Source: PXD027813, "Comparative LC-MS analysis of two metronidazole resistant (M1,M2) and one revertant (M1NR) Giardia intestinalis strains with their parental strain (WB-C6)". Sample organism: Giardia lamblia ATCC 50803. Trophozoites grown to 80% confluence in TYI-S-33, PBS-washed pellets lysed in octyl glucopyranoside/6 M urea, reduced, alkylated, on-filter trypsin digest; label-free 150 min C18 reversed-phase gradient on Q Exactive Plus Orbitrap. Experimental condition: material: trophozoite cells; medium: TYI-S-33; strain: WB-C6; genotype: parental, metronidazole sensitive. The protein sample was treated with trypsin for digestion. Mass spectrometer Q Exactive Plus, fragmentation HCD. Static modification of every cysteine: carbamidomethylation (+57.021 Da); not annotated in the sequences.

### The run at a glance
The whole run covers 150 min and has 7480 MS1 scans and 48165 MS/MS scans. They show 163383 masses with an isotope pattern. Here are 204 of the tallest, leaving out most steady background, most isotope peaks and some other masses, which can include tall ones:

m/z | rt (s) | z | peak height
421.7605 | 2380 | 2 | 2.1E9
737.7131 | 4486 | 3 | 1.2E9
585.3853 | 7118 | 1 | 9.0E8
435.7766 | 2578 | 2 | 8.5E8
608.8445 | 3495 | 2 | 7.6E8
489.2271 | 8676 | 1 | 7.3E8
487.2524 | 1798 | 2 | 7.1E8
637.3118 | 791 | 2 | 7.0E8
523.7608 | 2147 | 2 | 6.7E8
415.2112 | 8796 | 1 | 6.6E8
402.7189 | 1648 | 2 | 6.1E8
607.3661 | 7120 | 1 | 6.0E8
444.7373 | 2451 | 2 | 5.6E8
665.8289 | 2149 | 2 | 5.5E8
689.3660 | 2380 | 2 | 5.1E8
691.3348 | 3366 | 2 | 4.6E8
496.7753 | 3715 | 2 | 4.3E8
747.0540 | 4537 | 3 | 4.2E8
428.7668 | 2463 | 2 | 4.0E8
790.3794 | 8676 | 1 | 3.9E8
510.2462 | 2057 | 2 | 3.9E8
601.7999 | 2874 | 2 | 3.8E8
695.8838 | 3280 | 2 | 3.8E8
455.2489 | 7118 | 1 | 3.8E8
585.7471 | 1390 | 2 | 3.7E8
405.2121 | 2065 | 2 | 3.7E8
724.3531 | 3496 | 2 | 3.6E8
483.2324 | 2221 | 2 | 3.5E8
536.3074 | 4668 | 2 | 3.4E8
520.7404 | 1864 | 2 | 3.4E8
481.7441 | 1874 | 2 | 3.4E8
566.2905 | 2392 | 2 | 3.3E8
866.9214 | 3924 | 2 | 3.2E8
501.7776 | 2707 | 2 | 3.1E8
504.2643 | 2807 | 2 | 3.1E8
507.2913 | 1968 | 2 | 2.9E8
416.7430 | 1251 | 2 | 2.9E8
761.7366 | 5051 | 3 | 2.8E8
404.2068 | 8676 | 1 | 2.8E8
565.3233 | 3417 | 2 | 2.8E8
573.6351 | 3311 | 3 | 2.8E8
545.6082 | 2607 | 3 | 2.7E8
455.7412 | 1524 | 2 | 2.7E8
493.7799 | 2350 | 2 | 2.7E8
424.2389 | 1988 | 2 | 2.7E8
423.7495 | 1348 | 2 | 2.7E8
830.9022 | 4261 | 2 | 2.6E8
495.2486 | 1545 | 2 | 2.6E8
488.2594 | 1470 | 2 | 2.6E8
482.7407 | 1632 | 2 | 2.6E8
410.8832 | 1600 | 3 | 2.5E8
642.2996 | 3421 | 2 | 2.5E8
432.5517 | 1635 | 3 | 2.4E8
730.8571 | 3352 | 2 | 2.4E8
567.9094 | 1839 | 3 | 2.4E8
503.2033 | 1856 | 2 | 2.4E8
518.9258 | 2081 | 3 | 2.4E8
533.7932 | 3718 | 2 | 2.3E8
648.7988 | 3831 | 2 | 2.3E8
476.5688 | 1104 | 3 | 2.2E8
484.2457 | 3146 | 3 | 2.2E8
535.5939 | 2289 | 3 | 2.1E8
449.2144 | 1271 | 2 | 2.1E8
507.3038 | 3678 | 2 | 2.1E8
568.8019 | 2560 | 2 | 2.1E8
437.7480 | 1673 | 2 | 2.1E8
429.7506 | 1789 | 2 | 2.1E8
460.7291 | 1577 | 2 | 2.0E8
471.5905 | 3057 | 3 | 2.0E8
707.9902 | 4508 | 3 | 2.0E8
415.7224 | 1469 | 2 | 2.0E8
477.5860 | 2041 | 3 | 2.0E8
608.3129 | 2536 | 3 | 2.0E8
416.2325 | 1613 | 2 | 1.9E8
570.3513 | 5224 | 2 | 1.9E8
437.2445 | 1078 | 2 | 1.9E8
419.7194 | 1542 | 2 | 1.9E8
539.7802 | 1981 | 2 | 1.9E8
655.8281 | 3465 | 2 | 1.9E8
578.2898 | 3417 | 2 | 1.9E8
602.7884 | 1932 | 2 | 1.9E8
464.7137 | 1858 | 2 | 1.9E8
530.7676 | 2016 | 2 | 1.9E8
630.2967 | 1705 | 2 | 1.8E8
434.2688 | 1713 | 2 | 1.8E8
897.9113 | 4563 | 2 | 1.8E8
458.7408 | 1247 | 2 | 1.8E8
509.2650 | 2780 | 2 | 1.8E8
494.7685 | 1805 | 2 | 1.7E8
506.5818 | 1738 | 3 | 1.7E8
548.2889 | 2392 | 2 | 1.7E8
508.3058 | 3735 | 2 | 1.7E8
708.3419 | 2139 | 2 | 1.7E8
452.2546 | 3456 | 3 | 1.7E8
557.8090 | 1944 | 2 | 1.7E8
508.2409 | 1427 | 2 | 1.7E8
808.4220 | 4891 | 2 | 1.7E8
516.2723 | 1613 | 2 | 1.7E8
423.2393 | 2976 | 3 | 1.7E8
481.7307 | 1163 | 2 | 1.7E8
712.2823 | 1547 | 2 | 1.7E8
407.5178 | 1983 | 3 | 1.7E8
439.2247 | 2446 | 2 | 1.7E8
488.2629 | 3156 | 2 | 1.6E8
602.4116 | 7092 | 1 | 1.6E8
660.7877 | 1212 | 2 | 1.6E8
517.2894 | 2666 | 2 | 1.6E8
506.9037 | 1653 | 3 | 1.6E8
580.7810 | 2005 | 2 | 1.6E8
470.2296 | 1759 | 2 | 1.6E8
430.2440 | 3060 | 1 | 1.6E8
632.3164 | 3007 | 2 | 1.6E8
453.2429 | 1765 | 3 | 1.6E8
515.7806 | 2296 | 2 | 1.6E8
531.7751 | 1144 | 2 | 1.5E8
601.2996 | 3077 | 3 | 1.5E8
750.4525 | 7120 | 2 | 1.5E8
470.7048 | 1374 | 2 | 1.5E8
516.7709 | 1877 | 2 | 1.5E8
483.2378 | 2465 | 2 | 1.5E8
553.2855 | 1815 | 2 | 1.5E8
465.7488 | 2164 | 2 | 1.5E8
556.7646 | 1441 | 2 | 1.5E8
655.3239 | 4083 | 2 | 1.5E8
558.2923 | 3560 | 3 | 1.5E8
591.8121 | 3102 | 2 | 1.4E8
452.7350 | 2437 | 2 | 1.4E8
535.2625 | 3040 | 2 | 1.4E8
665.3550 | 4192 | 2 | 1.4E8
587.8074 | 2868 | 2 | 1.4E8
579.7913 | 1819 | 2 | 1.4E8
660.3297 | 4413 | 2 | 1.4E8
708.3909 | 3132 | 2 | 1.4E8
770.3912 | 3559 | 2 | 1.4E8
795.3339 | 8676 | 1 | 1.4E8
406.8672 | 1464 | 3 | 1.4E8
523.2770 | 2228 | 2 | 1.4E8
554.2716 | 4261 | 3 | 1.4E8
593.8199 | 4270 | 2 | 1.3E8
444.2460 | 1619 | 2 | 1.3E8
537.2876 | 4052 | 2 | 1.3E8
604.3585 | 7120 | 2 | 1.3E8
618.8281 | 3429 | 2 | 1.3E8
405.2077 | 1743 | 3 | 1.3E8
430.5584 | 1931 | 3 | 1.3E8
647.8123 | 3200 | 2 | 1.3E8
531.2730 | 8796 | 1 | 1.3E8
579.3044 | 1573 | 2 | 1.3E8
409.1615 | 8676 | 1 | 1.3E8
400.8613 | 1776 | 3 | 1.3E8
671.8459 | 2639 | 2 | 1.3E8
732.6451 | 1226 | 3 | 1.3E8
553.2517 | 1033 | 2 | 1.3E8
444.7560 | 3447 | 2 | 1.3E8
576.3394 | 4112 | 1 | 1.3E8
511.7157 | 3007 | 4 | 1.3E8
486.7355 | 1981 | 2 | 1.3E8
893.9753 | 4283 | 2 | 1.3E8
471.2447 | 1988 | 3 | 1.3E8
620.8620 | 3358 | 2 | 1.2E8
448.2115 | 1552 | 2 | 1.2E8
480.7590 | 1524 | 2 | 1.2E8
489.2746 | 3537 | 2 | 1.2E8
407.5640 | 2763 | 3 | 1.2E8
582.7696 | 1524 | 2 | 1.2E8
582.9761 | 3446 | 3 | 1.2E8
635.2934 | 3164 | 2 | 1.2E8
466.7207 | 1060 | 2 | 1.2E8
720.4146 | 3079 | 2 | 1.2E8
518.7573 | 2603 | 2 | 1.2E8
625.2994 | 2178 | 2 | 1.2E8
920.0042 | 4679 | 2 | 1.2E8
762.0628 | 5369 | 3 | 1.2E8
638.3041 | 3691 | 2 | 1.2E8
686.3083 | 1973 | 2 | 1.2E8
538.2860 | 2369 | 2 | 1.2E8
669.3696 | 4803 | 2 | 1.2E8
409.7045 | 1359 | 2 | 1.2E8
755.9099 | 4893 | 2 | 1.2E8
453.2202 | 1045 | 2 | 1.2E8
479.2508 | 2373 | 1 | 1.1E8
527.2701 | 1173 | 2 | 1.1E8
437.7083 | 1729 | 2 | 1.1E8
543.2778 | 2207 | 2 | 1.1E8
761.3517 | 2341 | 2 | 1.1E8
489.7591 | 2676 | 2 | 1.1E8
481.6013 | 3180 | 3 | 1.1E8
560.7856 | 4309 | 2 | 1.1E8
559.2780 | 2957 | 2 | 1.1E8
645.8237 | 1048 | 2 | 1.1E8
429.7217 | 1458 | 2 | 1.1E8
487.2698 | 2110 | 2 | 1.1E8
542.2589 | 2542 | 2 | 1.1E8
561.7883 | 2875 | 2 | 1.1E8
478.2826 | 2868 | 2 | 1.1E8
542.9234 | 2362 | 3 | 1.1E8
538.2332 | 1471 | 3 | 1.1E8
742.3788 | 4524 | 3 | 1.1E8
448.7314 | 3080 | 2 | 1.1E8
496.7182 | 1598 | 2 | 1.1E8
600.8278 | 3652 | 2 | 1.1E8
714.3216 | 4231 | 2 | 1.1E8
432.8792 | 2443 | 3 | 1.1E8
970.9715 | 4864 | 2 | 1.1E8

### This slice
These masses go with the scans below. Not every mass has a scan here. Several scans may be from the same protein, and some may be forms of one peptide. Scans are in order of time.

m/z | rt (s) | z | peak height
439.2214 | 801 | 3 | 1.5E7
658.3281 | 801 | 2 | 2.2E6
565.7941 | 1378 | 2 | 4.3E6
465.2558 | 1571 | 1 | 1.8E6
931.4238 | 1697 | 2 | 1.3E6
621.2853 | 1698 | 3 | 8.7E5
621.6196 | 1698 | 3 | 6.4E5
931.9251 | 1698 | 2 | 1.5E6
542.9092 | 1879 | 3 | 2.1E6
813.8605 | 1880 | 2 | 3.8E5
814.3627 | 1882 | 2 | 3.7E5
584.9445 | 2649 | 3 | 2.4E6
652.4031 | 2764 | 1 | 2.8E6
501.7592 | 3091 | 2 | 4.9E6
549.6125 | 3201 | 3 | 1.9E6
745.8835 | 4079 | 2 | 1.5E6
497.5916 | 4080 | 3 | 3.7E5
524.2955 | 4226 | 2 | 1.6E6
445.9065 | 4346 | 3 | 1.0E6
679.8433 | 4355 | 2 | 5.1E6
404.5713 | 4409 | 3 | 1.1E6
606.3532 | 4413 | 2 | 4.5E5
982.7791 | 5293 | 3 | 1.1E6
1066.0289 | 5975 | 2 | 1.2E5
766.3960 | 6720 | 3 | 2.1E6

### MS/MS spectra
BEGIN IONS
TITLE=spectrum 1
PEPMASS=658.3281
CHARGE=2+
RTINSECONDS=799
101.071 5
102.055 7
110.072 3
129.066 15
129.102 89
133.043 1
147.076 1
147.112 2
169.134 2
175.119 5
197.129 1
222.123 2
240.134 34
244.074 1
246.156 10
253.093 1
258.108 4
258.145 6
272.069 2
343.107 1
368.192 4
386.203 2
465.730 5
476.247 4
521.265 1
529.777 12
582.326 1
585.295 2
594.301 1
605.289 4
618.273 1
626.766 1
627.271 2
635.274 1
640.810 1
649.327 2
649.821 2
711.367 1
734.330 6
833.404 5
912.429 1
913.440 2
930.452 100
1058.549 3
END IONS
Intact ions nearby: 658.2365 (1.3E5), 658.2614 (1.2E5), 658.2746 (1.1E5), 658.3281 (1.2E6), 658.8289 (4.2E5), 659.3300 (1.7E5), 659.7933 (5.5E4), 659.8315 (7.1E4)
Interpretation: GAEKPVEETEAR
P(correct): 0.99
Peak identities:
- 101.071: a2
- 102.055: imm(E)
- 129.066: b2
- 169.134: int(PV-28)
- 175.119: y1
- 197.129: int(PV)
- 240.134: int(EK-18)
- 246.156: y2
- 258.108: b3
- 258.145: int(EK)
- 368.192: b4-18
- 386.203: b4
- 465.730: y8^2
- 476.247: y4
- 521.265: y9-17^2
- 529.777: y9^2
- 582.326: b6
- 585.295: y10-18^2
- 594.301: y10^2
- 605.289: y5
- 649.327: prec-18^2
- 649.821: prec-17^2
- 711.367: b7
- 734.330: y6
- 833.404: y7
- 930.452: y8
- 1058.549: y9

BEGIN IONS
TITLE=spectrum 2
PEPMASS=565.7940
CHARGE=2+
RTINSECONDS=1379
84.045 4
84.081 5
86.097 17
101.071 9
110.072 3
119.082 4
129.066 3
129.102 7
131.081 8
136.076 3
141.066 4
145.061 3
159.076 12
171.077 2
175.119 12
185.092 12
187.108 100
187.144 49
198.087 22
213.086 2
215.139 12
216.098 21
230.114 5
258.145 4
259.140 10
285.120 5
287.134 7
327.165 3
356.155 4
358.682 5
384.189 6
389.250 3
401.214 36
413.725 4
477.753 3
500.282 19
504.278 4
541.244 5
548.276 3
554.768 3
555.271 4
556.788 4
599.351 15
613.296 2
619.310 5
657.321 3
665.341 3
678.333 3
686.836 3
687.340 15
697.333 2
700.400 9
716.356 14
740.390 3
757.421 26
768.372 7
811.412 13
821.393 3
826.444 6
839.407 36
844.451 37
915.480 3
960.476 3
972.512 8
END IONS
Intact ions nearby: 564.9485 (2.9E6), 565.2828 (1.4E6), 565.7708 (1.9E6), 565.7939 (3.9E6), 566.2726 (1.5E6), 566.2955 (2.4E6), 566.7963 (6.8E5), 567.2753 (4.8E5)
Interpretation: ASGASGTVVPER
P(correct): 0.99
Peak identities:
- 84.045: imm(E-18)
- 101.071: int(GA-28)
- 129.066: int(GA)
- 131.081: a2
- 141.066: b2-18
- 145.061: int(SG)
- 159.076: b2
- 175.119: y1
- 198.087: b3-18
- 216.098: b3
- 258.145: int(GTV)
- 259.140: a4
- 287.134: b4
- 356.155: b5-18
- 384.189: y3-17
- 401.214: y3
- 413.725: y8-18^2
- 477.753: y10-18^2
- 500.282: y4
- 556.788: prec-18^2
- 599.351: y5
- 613.296: b8-18
- 700.400: y6
- 740.390: y7-17
- 757.421: y7
- 826.444: y8-18
- 844.451: y8
- 915.480: y9
- 972.512: y10

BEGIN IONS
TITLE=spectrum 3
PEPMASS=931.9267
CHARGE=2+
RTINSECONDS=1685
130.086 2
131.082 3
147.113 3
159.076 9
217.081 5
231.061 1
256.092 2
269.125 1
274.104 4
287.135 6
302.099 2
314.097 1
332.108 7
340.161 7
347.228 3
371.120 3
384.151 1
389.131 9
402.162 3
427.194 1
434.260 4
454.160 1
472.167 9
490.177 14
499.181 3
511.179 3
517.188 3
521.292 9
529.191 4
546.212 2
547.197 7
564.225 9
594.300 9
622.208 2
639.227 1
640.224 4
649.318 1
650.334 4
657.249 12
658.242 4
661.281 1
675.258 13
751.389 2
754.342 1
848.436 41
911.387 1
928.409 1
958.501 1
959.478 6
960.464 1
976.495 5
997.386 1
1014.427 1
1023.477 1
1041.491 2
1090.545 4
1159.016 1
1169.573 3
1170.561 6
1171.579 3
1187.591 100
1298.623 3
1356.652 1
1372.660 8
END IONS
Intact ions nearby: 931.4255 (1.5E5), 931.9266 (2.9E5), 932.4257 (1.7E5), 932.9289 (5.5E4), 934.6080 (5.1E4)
Interpretation: SADDTGQPNQPTESSSIK via the M+1 peak
P(correct): 0.99
Peak identities:
- 130.086: y1-17
- 131.082: a2
- 147.113: y1
- 159.076: b2
- 217.081: int(DT)
- 231.061: int(DD)
- 256.092: b3-18
- 269.125: int(TGQ-18)
- 274.104: b3
- 287.135: int(TGQ)
- 302.099: int(ADD)
- 314.097: int(DDT-18)
- 332.108: int(DDT)
- 340.161: int(QPN)
- 347.228: y3
- 371.120: b4-18
- 389.131: b4
- 402.162: int(DTGQ)
- 434.260: y4
- 472.167: b5-18
- 490.177: b5
- 521.292: y5
- 529.191: b6-18
- 547.197: b6
- 594.300: y11^2
- 649.318: y12-18^2
- 650.334: y6
- 657.249: b7-18
- 675.258: b7
- 751.389: y7
- 848.436: y8
- 976.495: y9
- 997.386: b10-17
- 1090.545: y10
- 1169.573: y11-18
- 1170.561: y11-17
- 1187.591: y11
- 1298.623: y12-17
- 1372.660: y13

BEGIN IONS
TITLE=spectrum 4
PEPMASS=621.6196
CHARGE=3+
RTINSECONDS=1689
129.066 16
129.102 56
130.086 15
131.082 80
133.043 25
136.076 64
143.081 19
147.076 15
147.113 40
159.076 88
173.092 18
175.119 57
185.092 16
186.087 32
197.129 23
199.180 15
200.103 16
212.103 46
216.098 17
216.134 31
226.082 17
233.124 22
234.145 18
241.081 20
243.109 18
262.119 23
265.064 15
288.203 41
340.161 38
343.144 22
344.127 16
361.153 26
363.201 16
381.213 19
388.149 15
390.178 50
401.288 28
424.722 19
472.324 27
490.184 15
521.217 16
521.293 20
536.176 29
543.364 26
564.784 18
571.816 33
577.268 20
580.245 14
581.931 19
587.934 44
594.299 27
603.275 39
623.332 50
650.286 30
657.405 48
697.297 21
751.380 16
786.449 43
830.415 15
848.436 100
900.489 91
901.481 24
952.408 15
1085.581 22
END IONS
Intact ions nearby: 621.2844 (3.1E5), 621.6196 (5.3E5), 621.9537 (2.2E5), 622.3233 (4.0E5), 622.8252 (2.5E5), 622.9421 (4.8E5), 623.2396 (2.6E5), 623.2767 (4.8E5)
Interpretation: SADDTGQPNQPTESSSIK via the M+1 peak
P(correct): 0.90
Peak identities:
- 129.102: y1-18
- 130.086: y1-17
- 131.082: a2
- 147.113: y1
- 159.076: b2
- 340.161: int(QPN)
- 424.722: y8^2
- 521.293: y5
- 594.299: y11^2
- 751.380: y7
- 848.436: y8

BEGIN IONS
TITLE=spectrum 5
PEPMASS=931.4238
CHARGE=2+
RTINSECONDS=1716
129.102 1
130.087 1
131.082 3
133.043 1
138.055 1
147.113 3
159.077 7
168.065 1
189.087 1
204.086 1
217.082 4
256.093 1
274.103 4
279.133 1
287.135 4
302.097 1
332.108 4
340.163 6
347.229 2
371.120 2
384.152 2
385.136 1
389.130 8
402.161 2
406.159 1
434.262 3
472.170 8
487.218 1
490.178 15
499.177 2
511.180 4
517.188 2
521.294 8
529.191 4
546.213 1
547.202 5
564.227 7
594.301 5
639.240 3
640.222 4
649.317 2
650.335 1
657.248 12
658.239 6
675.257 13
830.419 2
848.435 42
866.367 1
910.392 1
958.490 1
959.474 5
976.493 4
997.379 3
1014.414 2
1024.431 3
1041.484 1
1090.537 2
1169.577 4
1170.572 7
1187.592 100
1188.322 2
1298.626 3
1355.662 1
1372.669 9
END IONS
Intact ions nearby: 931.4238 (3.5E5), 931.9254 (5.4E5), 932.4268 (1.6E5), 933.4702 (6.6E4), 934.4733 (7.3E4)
Interpretation: SADDTGQPNQPTESSSIK
P(correct): 0.99
Peak identities:
- 129.102: y1-18
- 130.087: y1-17
- 131.082: a2
- 147.113: y1
- 159.077: b2
- 189.087: int(DT-28)
- 217.082: int(DT)
- 256.093: b3-18
- 274.103: b3
- 287.135: int(TGQ)
- 302.097: int(ADD)
- 332.108: int(DDT)
- 340.163: int(QPN)
- 347.229: y3
- 371.120: b4-18
- 389.130: b4
- 402.161: int(DTGQ)
- 434.262: y4
- 472.170: b5-18
- 490.178: b5
- 521.294: y5
- 529.191: b6-18
- 547.202: b6
- 594.301: y11^2
- 649.317: y12-18^2
- 650.335: y6
- 657.248: b7-18
- 675.257: b7
- 830.419: y8-18
- 848.435: y8
- 958.490: y9-18
- 959.474: y9-17
- 976.493: y9
- 997.379: b10-17
- 1014.414: b10
- 1090.537: y10
- 1169.577: y11-18
- 1170.572: y11-17
- 1187.592: y11
- 1298.626: y12-17
- 1372.669: y13

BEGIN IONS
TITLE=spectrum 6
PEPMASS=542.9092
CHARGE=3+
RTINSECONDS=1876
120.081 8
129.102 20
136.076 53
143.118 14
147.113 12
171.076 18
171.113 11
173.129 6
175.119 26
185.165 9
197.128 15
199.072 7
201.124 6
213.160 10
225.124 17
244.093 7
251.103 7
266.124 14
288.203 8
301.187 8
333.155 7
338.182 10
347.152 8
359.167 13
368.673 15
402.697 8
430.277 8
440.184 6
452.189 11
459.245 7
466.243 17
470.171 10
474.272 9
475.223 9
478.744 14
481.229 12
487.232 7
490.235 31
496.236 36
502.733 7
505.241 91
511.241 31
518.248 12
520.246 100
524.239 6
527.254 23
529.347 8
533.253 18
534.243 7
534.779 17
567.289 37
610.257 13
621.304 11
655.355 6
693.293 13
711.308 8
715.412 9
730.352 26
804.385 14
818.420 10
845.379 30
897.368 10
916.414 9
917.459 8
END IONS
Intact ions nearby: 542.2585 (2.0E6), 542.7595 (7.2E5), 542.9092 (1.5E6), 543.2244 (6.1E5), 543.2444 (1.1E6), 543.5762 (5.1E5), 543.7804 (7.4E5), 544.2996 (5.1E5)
Interpretation: HQADTGTADYTQYR
P(correct): 0.99
Peak identities:
- 136.076: imm(Y)
- 175.119: y1
- 266.124: b2
- 338.182: y2
- 347.152: b7-18^2
- 440.184: b9-18^2
- 452.189: b4
- 466.243: y3
- 567.289: y4
- 610.257: b6
- 693.293: b7-18
- 711.308: b7
- 730.352: y5
- 845.379: y6
- 897.368: b9
- 916.414: y7

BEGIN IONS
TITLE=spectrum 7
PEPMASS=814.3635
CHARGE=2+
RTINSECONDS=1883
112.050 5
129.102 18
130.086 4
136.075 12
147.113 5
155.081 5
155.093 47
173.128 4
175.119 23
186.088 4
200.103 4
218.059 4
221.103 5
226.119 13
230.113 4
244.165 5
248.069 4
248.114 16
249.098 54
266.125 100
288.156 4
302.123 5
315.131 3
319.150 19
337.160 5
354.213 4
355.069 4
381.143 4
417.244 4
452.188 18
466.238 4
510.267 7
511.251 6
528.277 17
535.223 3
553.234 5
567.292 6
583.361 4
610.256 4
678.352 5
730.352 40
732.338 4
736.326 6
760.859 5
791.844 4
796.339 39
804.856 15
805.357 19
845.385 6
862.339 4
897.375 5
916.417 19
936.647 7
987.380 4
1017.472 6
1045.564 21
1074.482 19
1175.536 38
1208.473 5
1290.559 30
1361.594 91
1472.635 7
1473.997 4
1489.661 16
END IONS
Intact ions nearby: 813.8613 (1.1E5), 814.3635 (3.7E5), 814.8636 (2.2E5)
Interpretation: HQADTGTADYTQYR via the M+1 peak
P(correct): 0.99
Peak identities:
- 136.075: imm(Y)
- 175.119: y1
- 200.103: int(QA)
- 230.113: int(TQ)
- 248.114: b2-18
- 249.098: b2-17
- 266.125: b2
- 315.131: int(QAD)
- 319.150: b3-18
- 337.160: b3
- 452.188: b4
- 466.238: y3
- 535.223: b5-18
- 553.234: b5
- 567.292: y4
- 610.256: b6
- 730.352: y5
- 736.326: y13-18^2
- 804.856: prec-18^2
- 805.357: prec-17^2
- 845.385: y6
- 897.375: b9
- 916.417: y7
- 1017.472: y8
- 1074.482: y9
- 1175.536: y10
- 1290.559: y11
- 1361.594: y12
- 1472.635: y13-17
- 1489.661: y13

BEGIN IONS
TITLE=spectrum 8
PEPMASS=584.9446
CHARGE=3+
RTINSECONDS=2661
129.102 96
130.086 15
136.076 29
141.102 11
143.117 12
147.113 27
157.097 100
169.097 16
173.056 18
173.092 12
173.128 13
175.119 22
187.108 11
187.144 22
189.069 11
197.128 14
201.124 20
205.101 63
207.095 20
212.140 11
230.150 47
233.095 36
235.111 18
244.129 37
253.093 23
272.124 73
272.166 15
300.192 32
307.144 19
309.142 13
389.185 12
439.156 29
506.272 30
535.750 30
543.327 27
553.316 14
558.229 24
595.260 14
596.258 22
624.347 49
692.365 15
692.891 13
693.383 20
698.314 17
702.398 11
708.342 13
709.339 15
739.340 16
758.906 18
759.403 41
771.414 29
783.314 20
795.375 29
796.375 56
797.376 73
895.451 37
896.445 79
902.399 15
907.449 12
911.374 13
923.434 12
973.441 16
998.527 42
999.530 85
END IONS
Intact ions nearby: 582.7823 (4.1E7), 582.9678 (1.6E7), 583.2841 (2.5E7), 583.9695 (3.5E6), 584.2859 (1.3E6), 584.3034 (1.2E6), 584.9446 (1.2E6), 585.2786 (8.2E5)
Interpretation: RPEAVAFAQDDENYK
P(correct): 0.90
Peak identities:
- 129.102: y1-18
- 130.086: y1-17
- 136.076: imm(Y)
- 147.113: y1
- 624.347: b6
- 771.414: b7
- 783.314: y6
- 911.374: y7

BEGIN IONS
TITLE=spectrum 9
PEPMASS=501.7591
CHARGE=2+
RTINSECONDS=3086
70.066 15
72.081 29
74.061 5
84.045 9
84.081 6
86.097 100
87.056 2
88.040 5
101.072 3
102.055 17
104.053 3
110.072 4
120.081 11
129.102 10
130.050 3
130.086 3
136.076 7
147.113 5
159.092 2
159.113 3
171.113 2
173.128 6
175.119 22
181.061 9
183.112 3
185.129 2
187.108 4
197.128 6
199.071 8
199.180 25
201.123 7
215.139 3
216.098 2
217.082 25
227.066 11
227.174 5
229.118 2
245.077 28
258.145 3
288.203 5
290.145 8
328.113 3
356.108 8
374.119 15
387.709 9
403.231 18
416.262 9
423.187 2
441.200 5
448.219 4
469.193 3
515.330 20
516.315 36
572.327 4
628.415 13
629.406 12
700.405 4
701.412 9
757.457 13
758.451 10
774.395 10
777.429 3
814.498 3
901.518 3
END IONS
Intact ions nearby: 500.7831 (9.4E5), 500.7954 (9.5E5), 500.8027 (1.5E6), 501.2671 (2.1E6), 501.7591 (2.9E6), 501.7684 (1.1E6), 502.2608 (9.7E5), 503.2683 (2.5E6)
Interpretation: EDEILLDR
P(correct): 0.99
Peak identities:
- 84.045: imm(E-18)
- 86.097: imm(L/I)
- 88.040: imm(D)
- 102.055: a1
- 175.119: y1
- 199.180: int(IL-28)
- 201.123: int(LD-28)
- 217.082: a2
- 227.066: b2-18
- 227.174: int(IL)
- 229.118: int(LD)
- 245.077: b2
- 290.145: y2
- 356.108: b3-18
- 374.119: b3
- 403.231: y3
- 469.193: b4-18
- 516.315: y4
- 629.406: y5

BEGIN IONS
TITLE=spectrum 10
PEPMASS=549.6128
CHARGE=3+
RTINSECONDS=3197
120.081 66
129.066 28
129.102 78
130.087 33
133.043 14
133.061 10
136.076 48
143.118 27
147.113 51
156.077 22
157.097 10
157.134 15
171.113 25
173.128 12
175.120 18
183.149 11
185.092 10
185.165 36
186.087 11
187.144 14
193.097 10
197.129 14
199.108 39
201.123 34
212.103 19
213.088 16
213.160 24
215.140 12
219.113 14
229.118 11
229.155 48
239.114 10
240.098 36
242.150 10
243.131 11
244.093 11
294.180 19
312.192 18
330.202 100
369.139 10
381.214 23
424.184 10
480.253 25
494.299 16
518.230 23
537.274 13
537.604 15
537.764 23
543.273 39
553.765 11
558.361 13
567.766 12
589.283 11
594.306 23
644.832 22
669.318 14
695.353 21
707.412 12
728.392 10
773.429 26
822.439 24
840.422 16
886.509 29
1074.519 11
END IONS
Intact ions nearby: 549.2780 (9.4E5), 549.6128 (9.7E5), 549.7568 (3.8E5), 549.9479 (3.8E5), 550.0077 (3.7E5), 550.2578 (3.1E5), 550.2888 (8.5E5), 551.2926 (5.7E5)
Interpretation: QQTTIDHDNVLSFK via the M+1 peak
P(correct): 0.99
Peak identities:
- 120.081: imm(F)
- 129.102: y1-18
- 130.087: y1-17
- 147.113: y1
- 239.114: b2-18
- 240.098: b2-17
- 294.180: y2
- 381.214: y3
- 480.253: y8^2
- 494.299: y4
- 518.230: b9-18^2
- 537.764: y9^2
- 543.273: prec-18^3
- 567.766: b10-18^2
- 594.306: y10^2
- 644.832: y11^2
- 669.318: b6-18
- 695.353: y12^2
- 707.412: y6
- 822.439: y7
- 1074.519: y9

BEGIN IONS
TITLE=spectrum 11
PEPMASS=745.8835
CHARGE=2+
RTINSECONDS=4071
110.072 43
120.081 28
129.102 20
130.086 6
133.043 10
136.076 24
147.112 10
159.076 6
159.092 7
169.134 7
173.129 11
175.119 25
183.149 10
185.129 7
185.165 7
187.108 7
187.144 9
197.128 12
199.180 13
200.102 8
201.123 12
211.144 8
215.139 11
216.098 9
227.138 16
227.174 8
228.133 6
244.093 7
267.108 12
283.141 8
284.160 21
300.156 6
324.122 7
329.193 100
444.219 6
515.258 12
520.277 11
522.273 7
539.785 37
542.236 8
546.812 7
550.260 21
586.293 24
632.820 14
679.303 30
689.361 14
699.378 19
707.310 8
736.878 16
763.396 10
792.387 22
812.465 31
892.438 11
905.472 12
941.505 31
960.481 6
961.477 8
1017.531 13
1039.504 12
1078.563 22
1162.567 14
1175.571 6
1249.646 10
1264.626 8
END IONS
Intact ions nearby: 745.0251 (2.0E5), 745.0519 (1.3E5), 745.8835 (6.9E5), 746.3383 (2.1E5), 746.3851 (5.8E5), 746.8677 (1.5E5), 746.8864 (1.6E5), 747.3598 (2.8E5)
Interpretation: (+42.01)-ALGEHELLAADGPR
P(correct): 0.99
Peak identities:
- 110.072: imm(H)
- 175.119: y1
- 185.129: int(LA)
- 199.180: int(LL-28)
- 227.138: b2
- 227.174: int(LL)
- 244.093: int(ADG)
- 267.108: int(EH)
- 284.160: b3
- 300.156: int(LGE)
- 329.193: y3
- 444.219: y4
- 515.258: y5
- 539.785: y10^2
- 550.260: b5
- 586.293: y6
- 632.820: y12^2
- 679.303: b6
- 689.361: y13^2
- 699.378: y7
- 736.878: prec-18^2
- 792.387: b7
- 812.465: y8
- 905.472: b8
- 941.505: y9
- 1078.563: y10
- 1162.567: b11
- 1264.626: y12

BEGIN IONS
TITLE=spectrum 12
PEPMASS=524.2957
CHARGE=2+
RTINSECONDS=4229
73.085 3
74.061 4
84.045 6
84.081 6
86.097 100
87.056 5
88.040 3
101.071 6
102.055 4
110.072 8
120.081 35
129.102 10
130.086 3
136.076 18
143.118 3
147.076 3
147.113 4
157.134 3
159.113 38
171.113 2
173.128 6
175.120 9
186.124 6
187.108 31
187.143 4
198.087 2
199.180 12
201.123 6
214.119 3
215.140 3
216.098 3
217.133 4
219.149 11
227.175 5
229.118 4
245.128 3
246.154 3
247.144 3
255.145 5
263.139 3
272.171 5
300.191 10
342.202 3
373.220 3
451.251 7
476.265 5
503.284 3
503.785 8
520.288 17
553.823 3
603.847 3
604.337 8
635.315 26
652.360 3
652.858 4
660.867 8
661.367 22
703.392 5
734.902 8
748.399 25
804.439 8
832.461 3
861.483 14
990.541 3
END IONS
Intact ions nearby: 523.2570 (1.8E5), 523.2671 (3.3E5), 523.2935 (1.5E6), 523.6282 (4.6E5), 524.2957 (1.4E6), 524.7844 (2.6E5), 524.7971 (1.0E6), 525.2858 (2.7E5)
Interpretation: SVILDFTPR
P(correct): 0.99
Peak identities:
- 74.061: imm(T)
- 86.097: imm(L/I)
- 88.040: imm(D)
- 120.081: imm(F)
- 159.113: a2
- 175.120: y1
- 187.108: b2
- 199.180: int(IL-28)
- 201.123: int(LD-28)
- 227.175: int(IL)
- 229.118: int(LD)
- 255.145: y2-17
- 272.171: y2
- 300.191: b3
- 342.202: int(ILD)
- 373.220: y3
- 520.288: y4
- 635.315: y5
- 748.399: y6
- 861.483: y7

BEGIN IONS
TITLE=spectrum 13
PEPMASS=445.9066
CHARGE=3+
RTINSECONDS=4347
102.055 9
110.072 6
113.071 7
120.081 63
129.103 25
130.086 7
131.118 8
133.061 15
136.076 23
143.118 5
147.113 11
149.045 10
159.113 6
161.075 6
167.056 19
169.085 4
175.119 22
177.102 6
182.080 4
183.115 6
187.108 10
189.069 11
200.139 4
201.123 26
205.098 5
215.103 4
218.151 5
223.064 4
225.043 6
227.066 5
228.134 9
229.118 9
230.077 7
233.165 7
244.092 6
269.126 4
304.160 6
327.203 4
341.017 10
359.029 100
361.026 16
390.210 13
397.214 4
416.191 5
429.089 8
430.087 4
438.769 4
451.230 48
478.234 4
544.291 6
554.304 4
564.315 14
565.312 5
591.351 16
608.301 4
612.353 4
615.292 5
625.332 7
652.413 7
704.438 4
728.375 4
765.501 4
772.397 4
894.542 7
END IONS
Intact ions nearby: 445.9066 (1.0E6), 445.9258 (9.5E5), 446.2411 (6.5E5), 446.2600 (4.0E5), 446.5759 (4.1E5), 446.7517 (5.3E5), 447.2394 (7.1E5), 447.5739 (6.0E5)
Interpretation: DIKPGNFLFER
P(correct): 0.99
Peak identities:
- 102.055: imm(E)
- 120.081: imm(F)
- 175.119: y1
- 201.123: a2
- 229.118: b2
- 269.126: int(PGN)
- 304.160: y2
- 416.191: int(PGNF)
- 451.230: y3
- 554.304: y9^2
- 564.315: y4
- 608.301: b6-17
- 625.332: b6
- 772.397: b7

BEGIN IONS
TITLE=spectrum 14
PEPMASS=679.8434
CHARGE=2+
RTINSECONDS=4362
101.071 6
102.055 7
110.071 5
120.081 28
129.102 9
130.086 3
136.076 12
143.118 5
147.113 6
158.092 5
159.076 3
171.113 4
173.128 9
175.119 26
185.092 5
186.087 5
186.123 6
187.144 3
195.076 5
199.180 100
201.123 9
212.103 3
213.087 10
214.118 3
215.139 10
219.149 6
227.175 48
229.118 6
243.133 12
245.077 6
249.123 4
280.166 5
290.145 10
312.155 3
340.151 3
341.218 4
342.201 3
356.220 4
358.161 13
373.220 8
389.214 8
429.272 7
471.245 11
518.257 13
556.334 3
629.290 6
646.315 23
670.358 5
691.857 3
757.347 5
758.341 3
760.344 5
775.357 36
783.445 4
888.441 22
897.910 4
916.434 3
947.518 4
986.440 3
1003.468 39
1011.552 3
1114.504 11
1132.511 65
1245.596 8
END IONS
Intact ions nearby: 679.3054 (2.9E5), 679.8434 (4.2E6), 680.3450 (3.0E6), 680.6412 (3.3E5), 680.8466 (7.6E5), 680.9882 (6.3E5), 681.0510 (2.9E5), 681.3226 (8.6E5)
Interpretation: LLEDLEQEVDR
P(correct): 0.99
Peak identities:
- 101.071: imm(Q)
- 102.055: imm(E)
- 158.092: y1-17
- 175.119: y1
- 199.180: a2
- 201.123: int(DL-28)
- 215.139: int(LE-28)
- 227.175: b2
- 229.118: int(DL)
- 243.133: int(LE)
- 245.077: int(ED)
- 290.145: y2
- 340.151: int(LED-18)
- 356.220: b3
- 358.161: int(LED)
- 389.214: y3
- 471.245: b4
- 518.257: y4
- 629.290: y5-17
- 646.315: y5
- 757.347: y6-18
- 775.357: y6
- 888.441: y7
- 986.440: y8-17
- 1003.468: y8
- 1114.504: y9-18
- 1132.511: y9
- 1245.596: y10

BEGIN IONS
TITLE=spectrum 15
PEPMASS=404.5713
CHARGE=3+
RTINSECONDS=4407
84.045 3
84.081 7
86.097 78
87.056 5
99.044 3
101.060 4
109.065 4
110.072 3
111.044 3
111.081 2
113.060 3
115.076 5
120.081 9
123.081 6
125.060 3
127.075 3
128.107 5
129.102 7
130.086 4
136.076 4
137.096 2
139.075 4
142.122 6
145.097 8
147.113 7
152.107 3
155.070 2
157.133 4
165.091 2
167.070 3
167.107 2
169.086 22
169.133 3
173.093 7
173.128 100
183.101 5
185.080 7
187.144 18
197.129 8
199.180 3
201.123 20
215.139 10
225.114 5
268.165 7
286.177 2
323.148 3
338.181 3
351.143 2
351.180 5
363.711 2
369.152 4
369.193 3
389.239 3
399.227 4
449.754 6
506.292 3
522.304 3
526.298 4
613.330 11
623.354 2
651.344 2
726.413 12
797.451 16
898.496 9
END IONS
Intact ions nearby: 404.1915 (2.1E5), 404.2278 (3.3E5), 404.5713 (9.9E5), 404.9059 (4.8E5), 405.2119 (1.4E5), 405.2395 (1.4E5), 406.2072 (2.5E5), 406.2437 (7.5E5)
Interpretation: SILTALSHLEK
P(correct): 0.99
Peak identities:
- 84.045: imm(E-18)
- 84.081: imm(K-17)
- 86.097: imm(L/I)
- 110.072: imm(H)
- 129.102: y1-18
- 130.086: y1-17
- 145.097: int(TA-28)
- 147.113: y1
- 173.093: int(TA)
- 173.128: a2
- 187.144: int(LT-28)
- 197.129: int(LT-18)
- 201.123: b2
- 215.139: int(LT)
- 268.165: int(LTA-18)
- 286.177: int(LTA)
- 338.181: int(LSH)
- 363.711: y6^2
- 389.239: y3
- 399.227: y7^2
- 449.754: y8^2
- 506.292: y9^2
- 526.298: y4
- 613.330: y5
- 726.413: y6
- 797.451: y7
- 898.496: y8

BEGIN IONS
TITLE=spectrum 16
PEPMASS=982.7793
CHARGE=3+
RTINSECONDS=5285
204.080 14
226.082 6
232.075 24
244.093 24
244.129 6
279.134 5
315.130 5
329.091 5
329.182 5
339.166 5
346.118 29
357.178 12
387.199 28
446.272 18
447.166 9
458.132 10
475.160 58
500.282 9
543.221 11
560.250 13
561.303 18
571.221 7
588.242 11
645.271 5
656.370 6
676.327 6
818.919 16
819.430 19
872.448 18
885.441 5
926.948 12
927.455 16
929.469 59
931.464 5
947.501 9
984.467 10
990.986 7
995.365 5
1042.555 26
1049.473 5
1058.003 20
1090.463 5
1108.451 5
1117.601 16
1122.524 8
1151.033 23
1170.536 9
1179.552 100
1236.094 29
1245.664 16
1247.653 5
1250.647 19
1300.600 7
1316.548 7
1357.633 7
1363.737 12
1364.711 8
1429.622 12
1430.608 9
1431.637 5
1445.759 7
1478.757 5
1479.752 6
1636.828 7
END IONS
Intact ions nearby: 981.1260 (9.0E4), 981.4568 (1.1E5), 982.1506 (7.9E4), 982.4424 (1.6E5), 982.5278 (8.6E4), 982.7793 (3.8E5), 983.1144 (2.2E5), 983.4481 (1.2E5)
Interpretation: CANEIGGEFDTDSADIAHLGPVDDLSAR via the M+1 peak
P(correct): 0.99
Peak identities:
- 204.080: a2
- 226.082: int(NE-18)
- 232.075: b2
- 244.093: int(NE)
- 315.130: int(ANE)
- 329.091: b3-17
- 339.166: int(NEI-18)
- 346.118: b3
- 357.178: int(NEI)
- 446.272: y4
- 447.166: a4
- 458.132: b4-17
- 475.160: b4
- 560.250: a5
- 561.303: y5
- 571.221: b5-17
- 588.242: b5
- 645.271: b6
- 676.327: y6
- 818.919: y16^2
- 872.448: y8
- 926.948: y18^2
- 927.455: y18^2 M+1
- 929.469: y9
- 984.467: y19^2
- 1042.555: y10
- 1058.003: y20^2
- 1122.524: y21^2
- 1151.033: y22^2
- 1170.536: y23-18^2
- 1179.552: y23^2
- 1236.094: y24^2
- 1250.647: y12
- 1300.600: y25^2
- 1357.633: y26^2
- 1363.737: y13
- 1478.757: y14
- 1479.752: y14 M+1
- 1636.828: y16

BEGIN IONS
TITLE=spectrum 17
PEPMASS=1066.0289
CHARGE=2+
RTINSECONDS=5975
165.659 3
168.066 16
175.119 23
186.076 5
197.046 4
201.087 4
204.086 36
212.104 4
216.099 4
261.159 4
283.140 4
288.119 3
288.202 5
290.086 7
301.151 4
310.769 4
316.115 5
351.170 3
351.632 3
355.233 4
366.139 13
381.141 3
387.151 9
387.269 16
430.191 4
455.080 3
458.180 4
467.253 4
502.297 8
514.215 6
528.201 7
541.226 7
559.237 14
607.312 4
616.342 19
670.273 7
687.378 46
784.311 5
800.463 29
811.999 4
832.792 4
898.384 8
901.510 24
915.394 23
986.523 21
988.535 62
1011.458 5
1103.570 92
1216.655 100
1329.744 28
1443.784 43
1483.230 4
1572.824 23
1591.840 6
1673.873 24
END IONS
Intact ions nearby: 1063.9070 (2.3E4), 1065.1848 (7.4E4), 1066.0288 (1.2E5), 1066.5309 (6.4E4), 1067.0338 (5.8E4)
Interpretation: AAEDATENLLDSTLANDVIR
P(correct): 0.99
Peak identities:
- 175.119: y1
- 201.087: int(AE)
- 288.119: int(DAT)
- 288.202: y2
- 316.115: int(AED)
- 387.151: b4
- 387.269: y3
- 502.297: y4
- 541.226: b6-18
- 559.237: b6
- 616.342: y5
- 670.273: b7-18
- 687.378: y6
- 784.311: b8-18
- 800.463: y7
- 898.384: b9-17
- 901.510: y8
- 988.535: y9
- 1011.458: b10-17
- 1103.570: y10
- 1216.655: y11
- 1329.744: y12
- 1443.784: y13
- 1572.824: y14
- 1673.873: y15

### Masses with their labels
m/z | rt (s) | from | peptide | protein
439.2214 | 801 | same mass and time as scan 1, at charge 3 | GAEKPVEETEAR | Eukaryotic translation initiation factor 2 beta subunit (A8BXX1)
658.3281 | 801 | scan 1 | GAEKPVEETEAR | Eukaryotic translation initiation factor 2 beta subunit (A8BXX1)
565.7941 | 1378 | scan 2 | ASGASGTVVPER | Eukaryotic translation initiation factor 2 beta subunit (A8BXX1)
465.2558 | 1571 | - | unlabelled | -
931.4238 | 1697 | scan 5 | SADDTGQPNQPTESSSIK | Eukaryotic translation initiation factor 2 beta subunit (A8BXX1)
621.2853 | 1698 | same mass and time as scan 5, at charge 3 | SADDTGQPNQPTESSSIK | Eukaryotic translation initiation factor 2 beta subunit (A8BXX1)
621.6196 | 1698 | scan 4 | SADDTGQPNQPTESSSIK via the M+1 peak | Eukaryotic translation initiation factor 2 beta subunit (A8BXX1)
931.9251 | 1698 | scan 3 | SADDTGQPNQPTESSSIK via the M+1 peak | Eukaryotic translation initiation factor 2 beta subunit (A8BXX1)
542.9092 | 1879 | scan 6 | HQADTGTADYTQYR | non-specific serine/threonine protein kinase (A8BPA7)
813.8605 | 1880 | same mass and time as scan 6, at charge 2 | HQADTGTADYTQYR | non-specific serine/threonine protein kinase (A8BPA7)
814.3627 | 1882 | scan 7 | HQADTGTADYTQYR via the M+1 peak | non-specific serine/threonine protein kinase (A8BPA7)
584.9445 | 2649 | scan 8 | RPEAVAFAQDDENYK | Uncharacterized protein (A8BQI8)
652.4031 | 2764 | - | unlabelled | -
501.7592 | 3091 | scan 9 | EDEILLDR | Uncharacterized protein (A8BQI8)
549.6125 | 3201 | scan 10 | QQTTIDHDNVLSFK via the M+1 peak | Eukaryotic translation initiation factor 2 beta subunit (A8BXX1)
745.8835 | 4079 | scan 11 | (+42.01)-ALGEHELLAADGPR | Uncharacterized protein (A8BFW5)
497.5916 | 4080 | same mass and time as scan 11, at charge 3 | (+42.01)-ALGEHELLAADGPR | Uncharacterized protein (A8BFW5)
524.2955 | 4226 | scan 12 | SVILDFTPR | non-specific serine/threonine protein kinase (A8BPA7)
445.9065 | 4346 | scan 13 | DIKPGNFLFER | non-specific serine/threonine protein kinase (A8BPA7)
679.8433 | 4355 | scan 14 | LLEDLEQEVDR | Uncharacterized protein (A8BQI8)
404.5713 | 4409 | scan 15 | SILTALSHLEK | non-specific serine/threonine protein kinase (A8BPA7)
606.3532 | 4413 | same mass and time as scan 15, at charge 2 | SILTALSHLEK | non-specific serine/threonine protein kinase (A8BPA7)
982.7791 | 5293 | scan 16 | CANEIGGEFDTDSADIAHLGPVDDLSAR via the M+1 peak | Uncharacterized protein (A8BQI8)
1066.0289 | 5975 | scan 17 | AAEDATENLLDSTLANDVIR | Uncharacterized protein (A8BFW5)
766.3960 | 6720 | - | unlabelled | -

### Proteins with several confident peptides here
- Scans 1, 2, 3, 4, 5 and 10: 4 peptides of Eukaryotic translation initiation factor 2 beta subunit (GL50803_0091398, A8BXX1). These scans cover residues 93-104, 121-132, 168-185 and 256-269 of its 330 residues.
- Scans 6, 7, 12, 13 and 15: 4 peptides of non-specific serine/threonine protein kinase (GL50803_00112076, A8BPA7). These scans cover residues 5-18, 113-121, 129-139 and 146-156 of its 1697 residues.
- Scans 8, 9, 14 and 16: 4 peptides of Uncharacterized protein (GL50803_0017037, A8BQI8). These scans cover residues 40-75, 91-101 and 115-129 of its 254 residues.
- Scans 11 and 17: 2 peptides of Uncharacterized protein (GL50803_0016827, A8BFW5). These scans cover residues 2-15 and 265-284 of its 324 residues.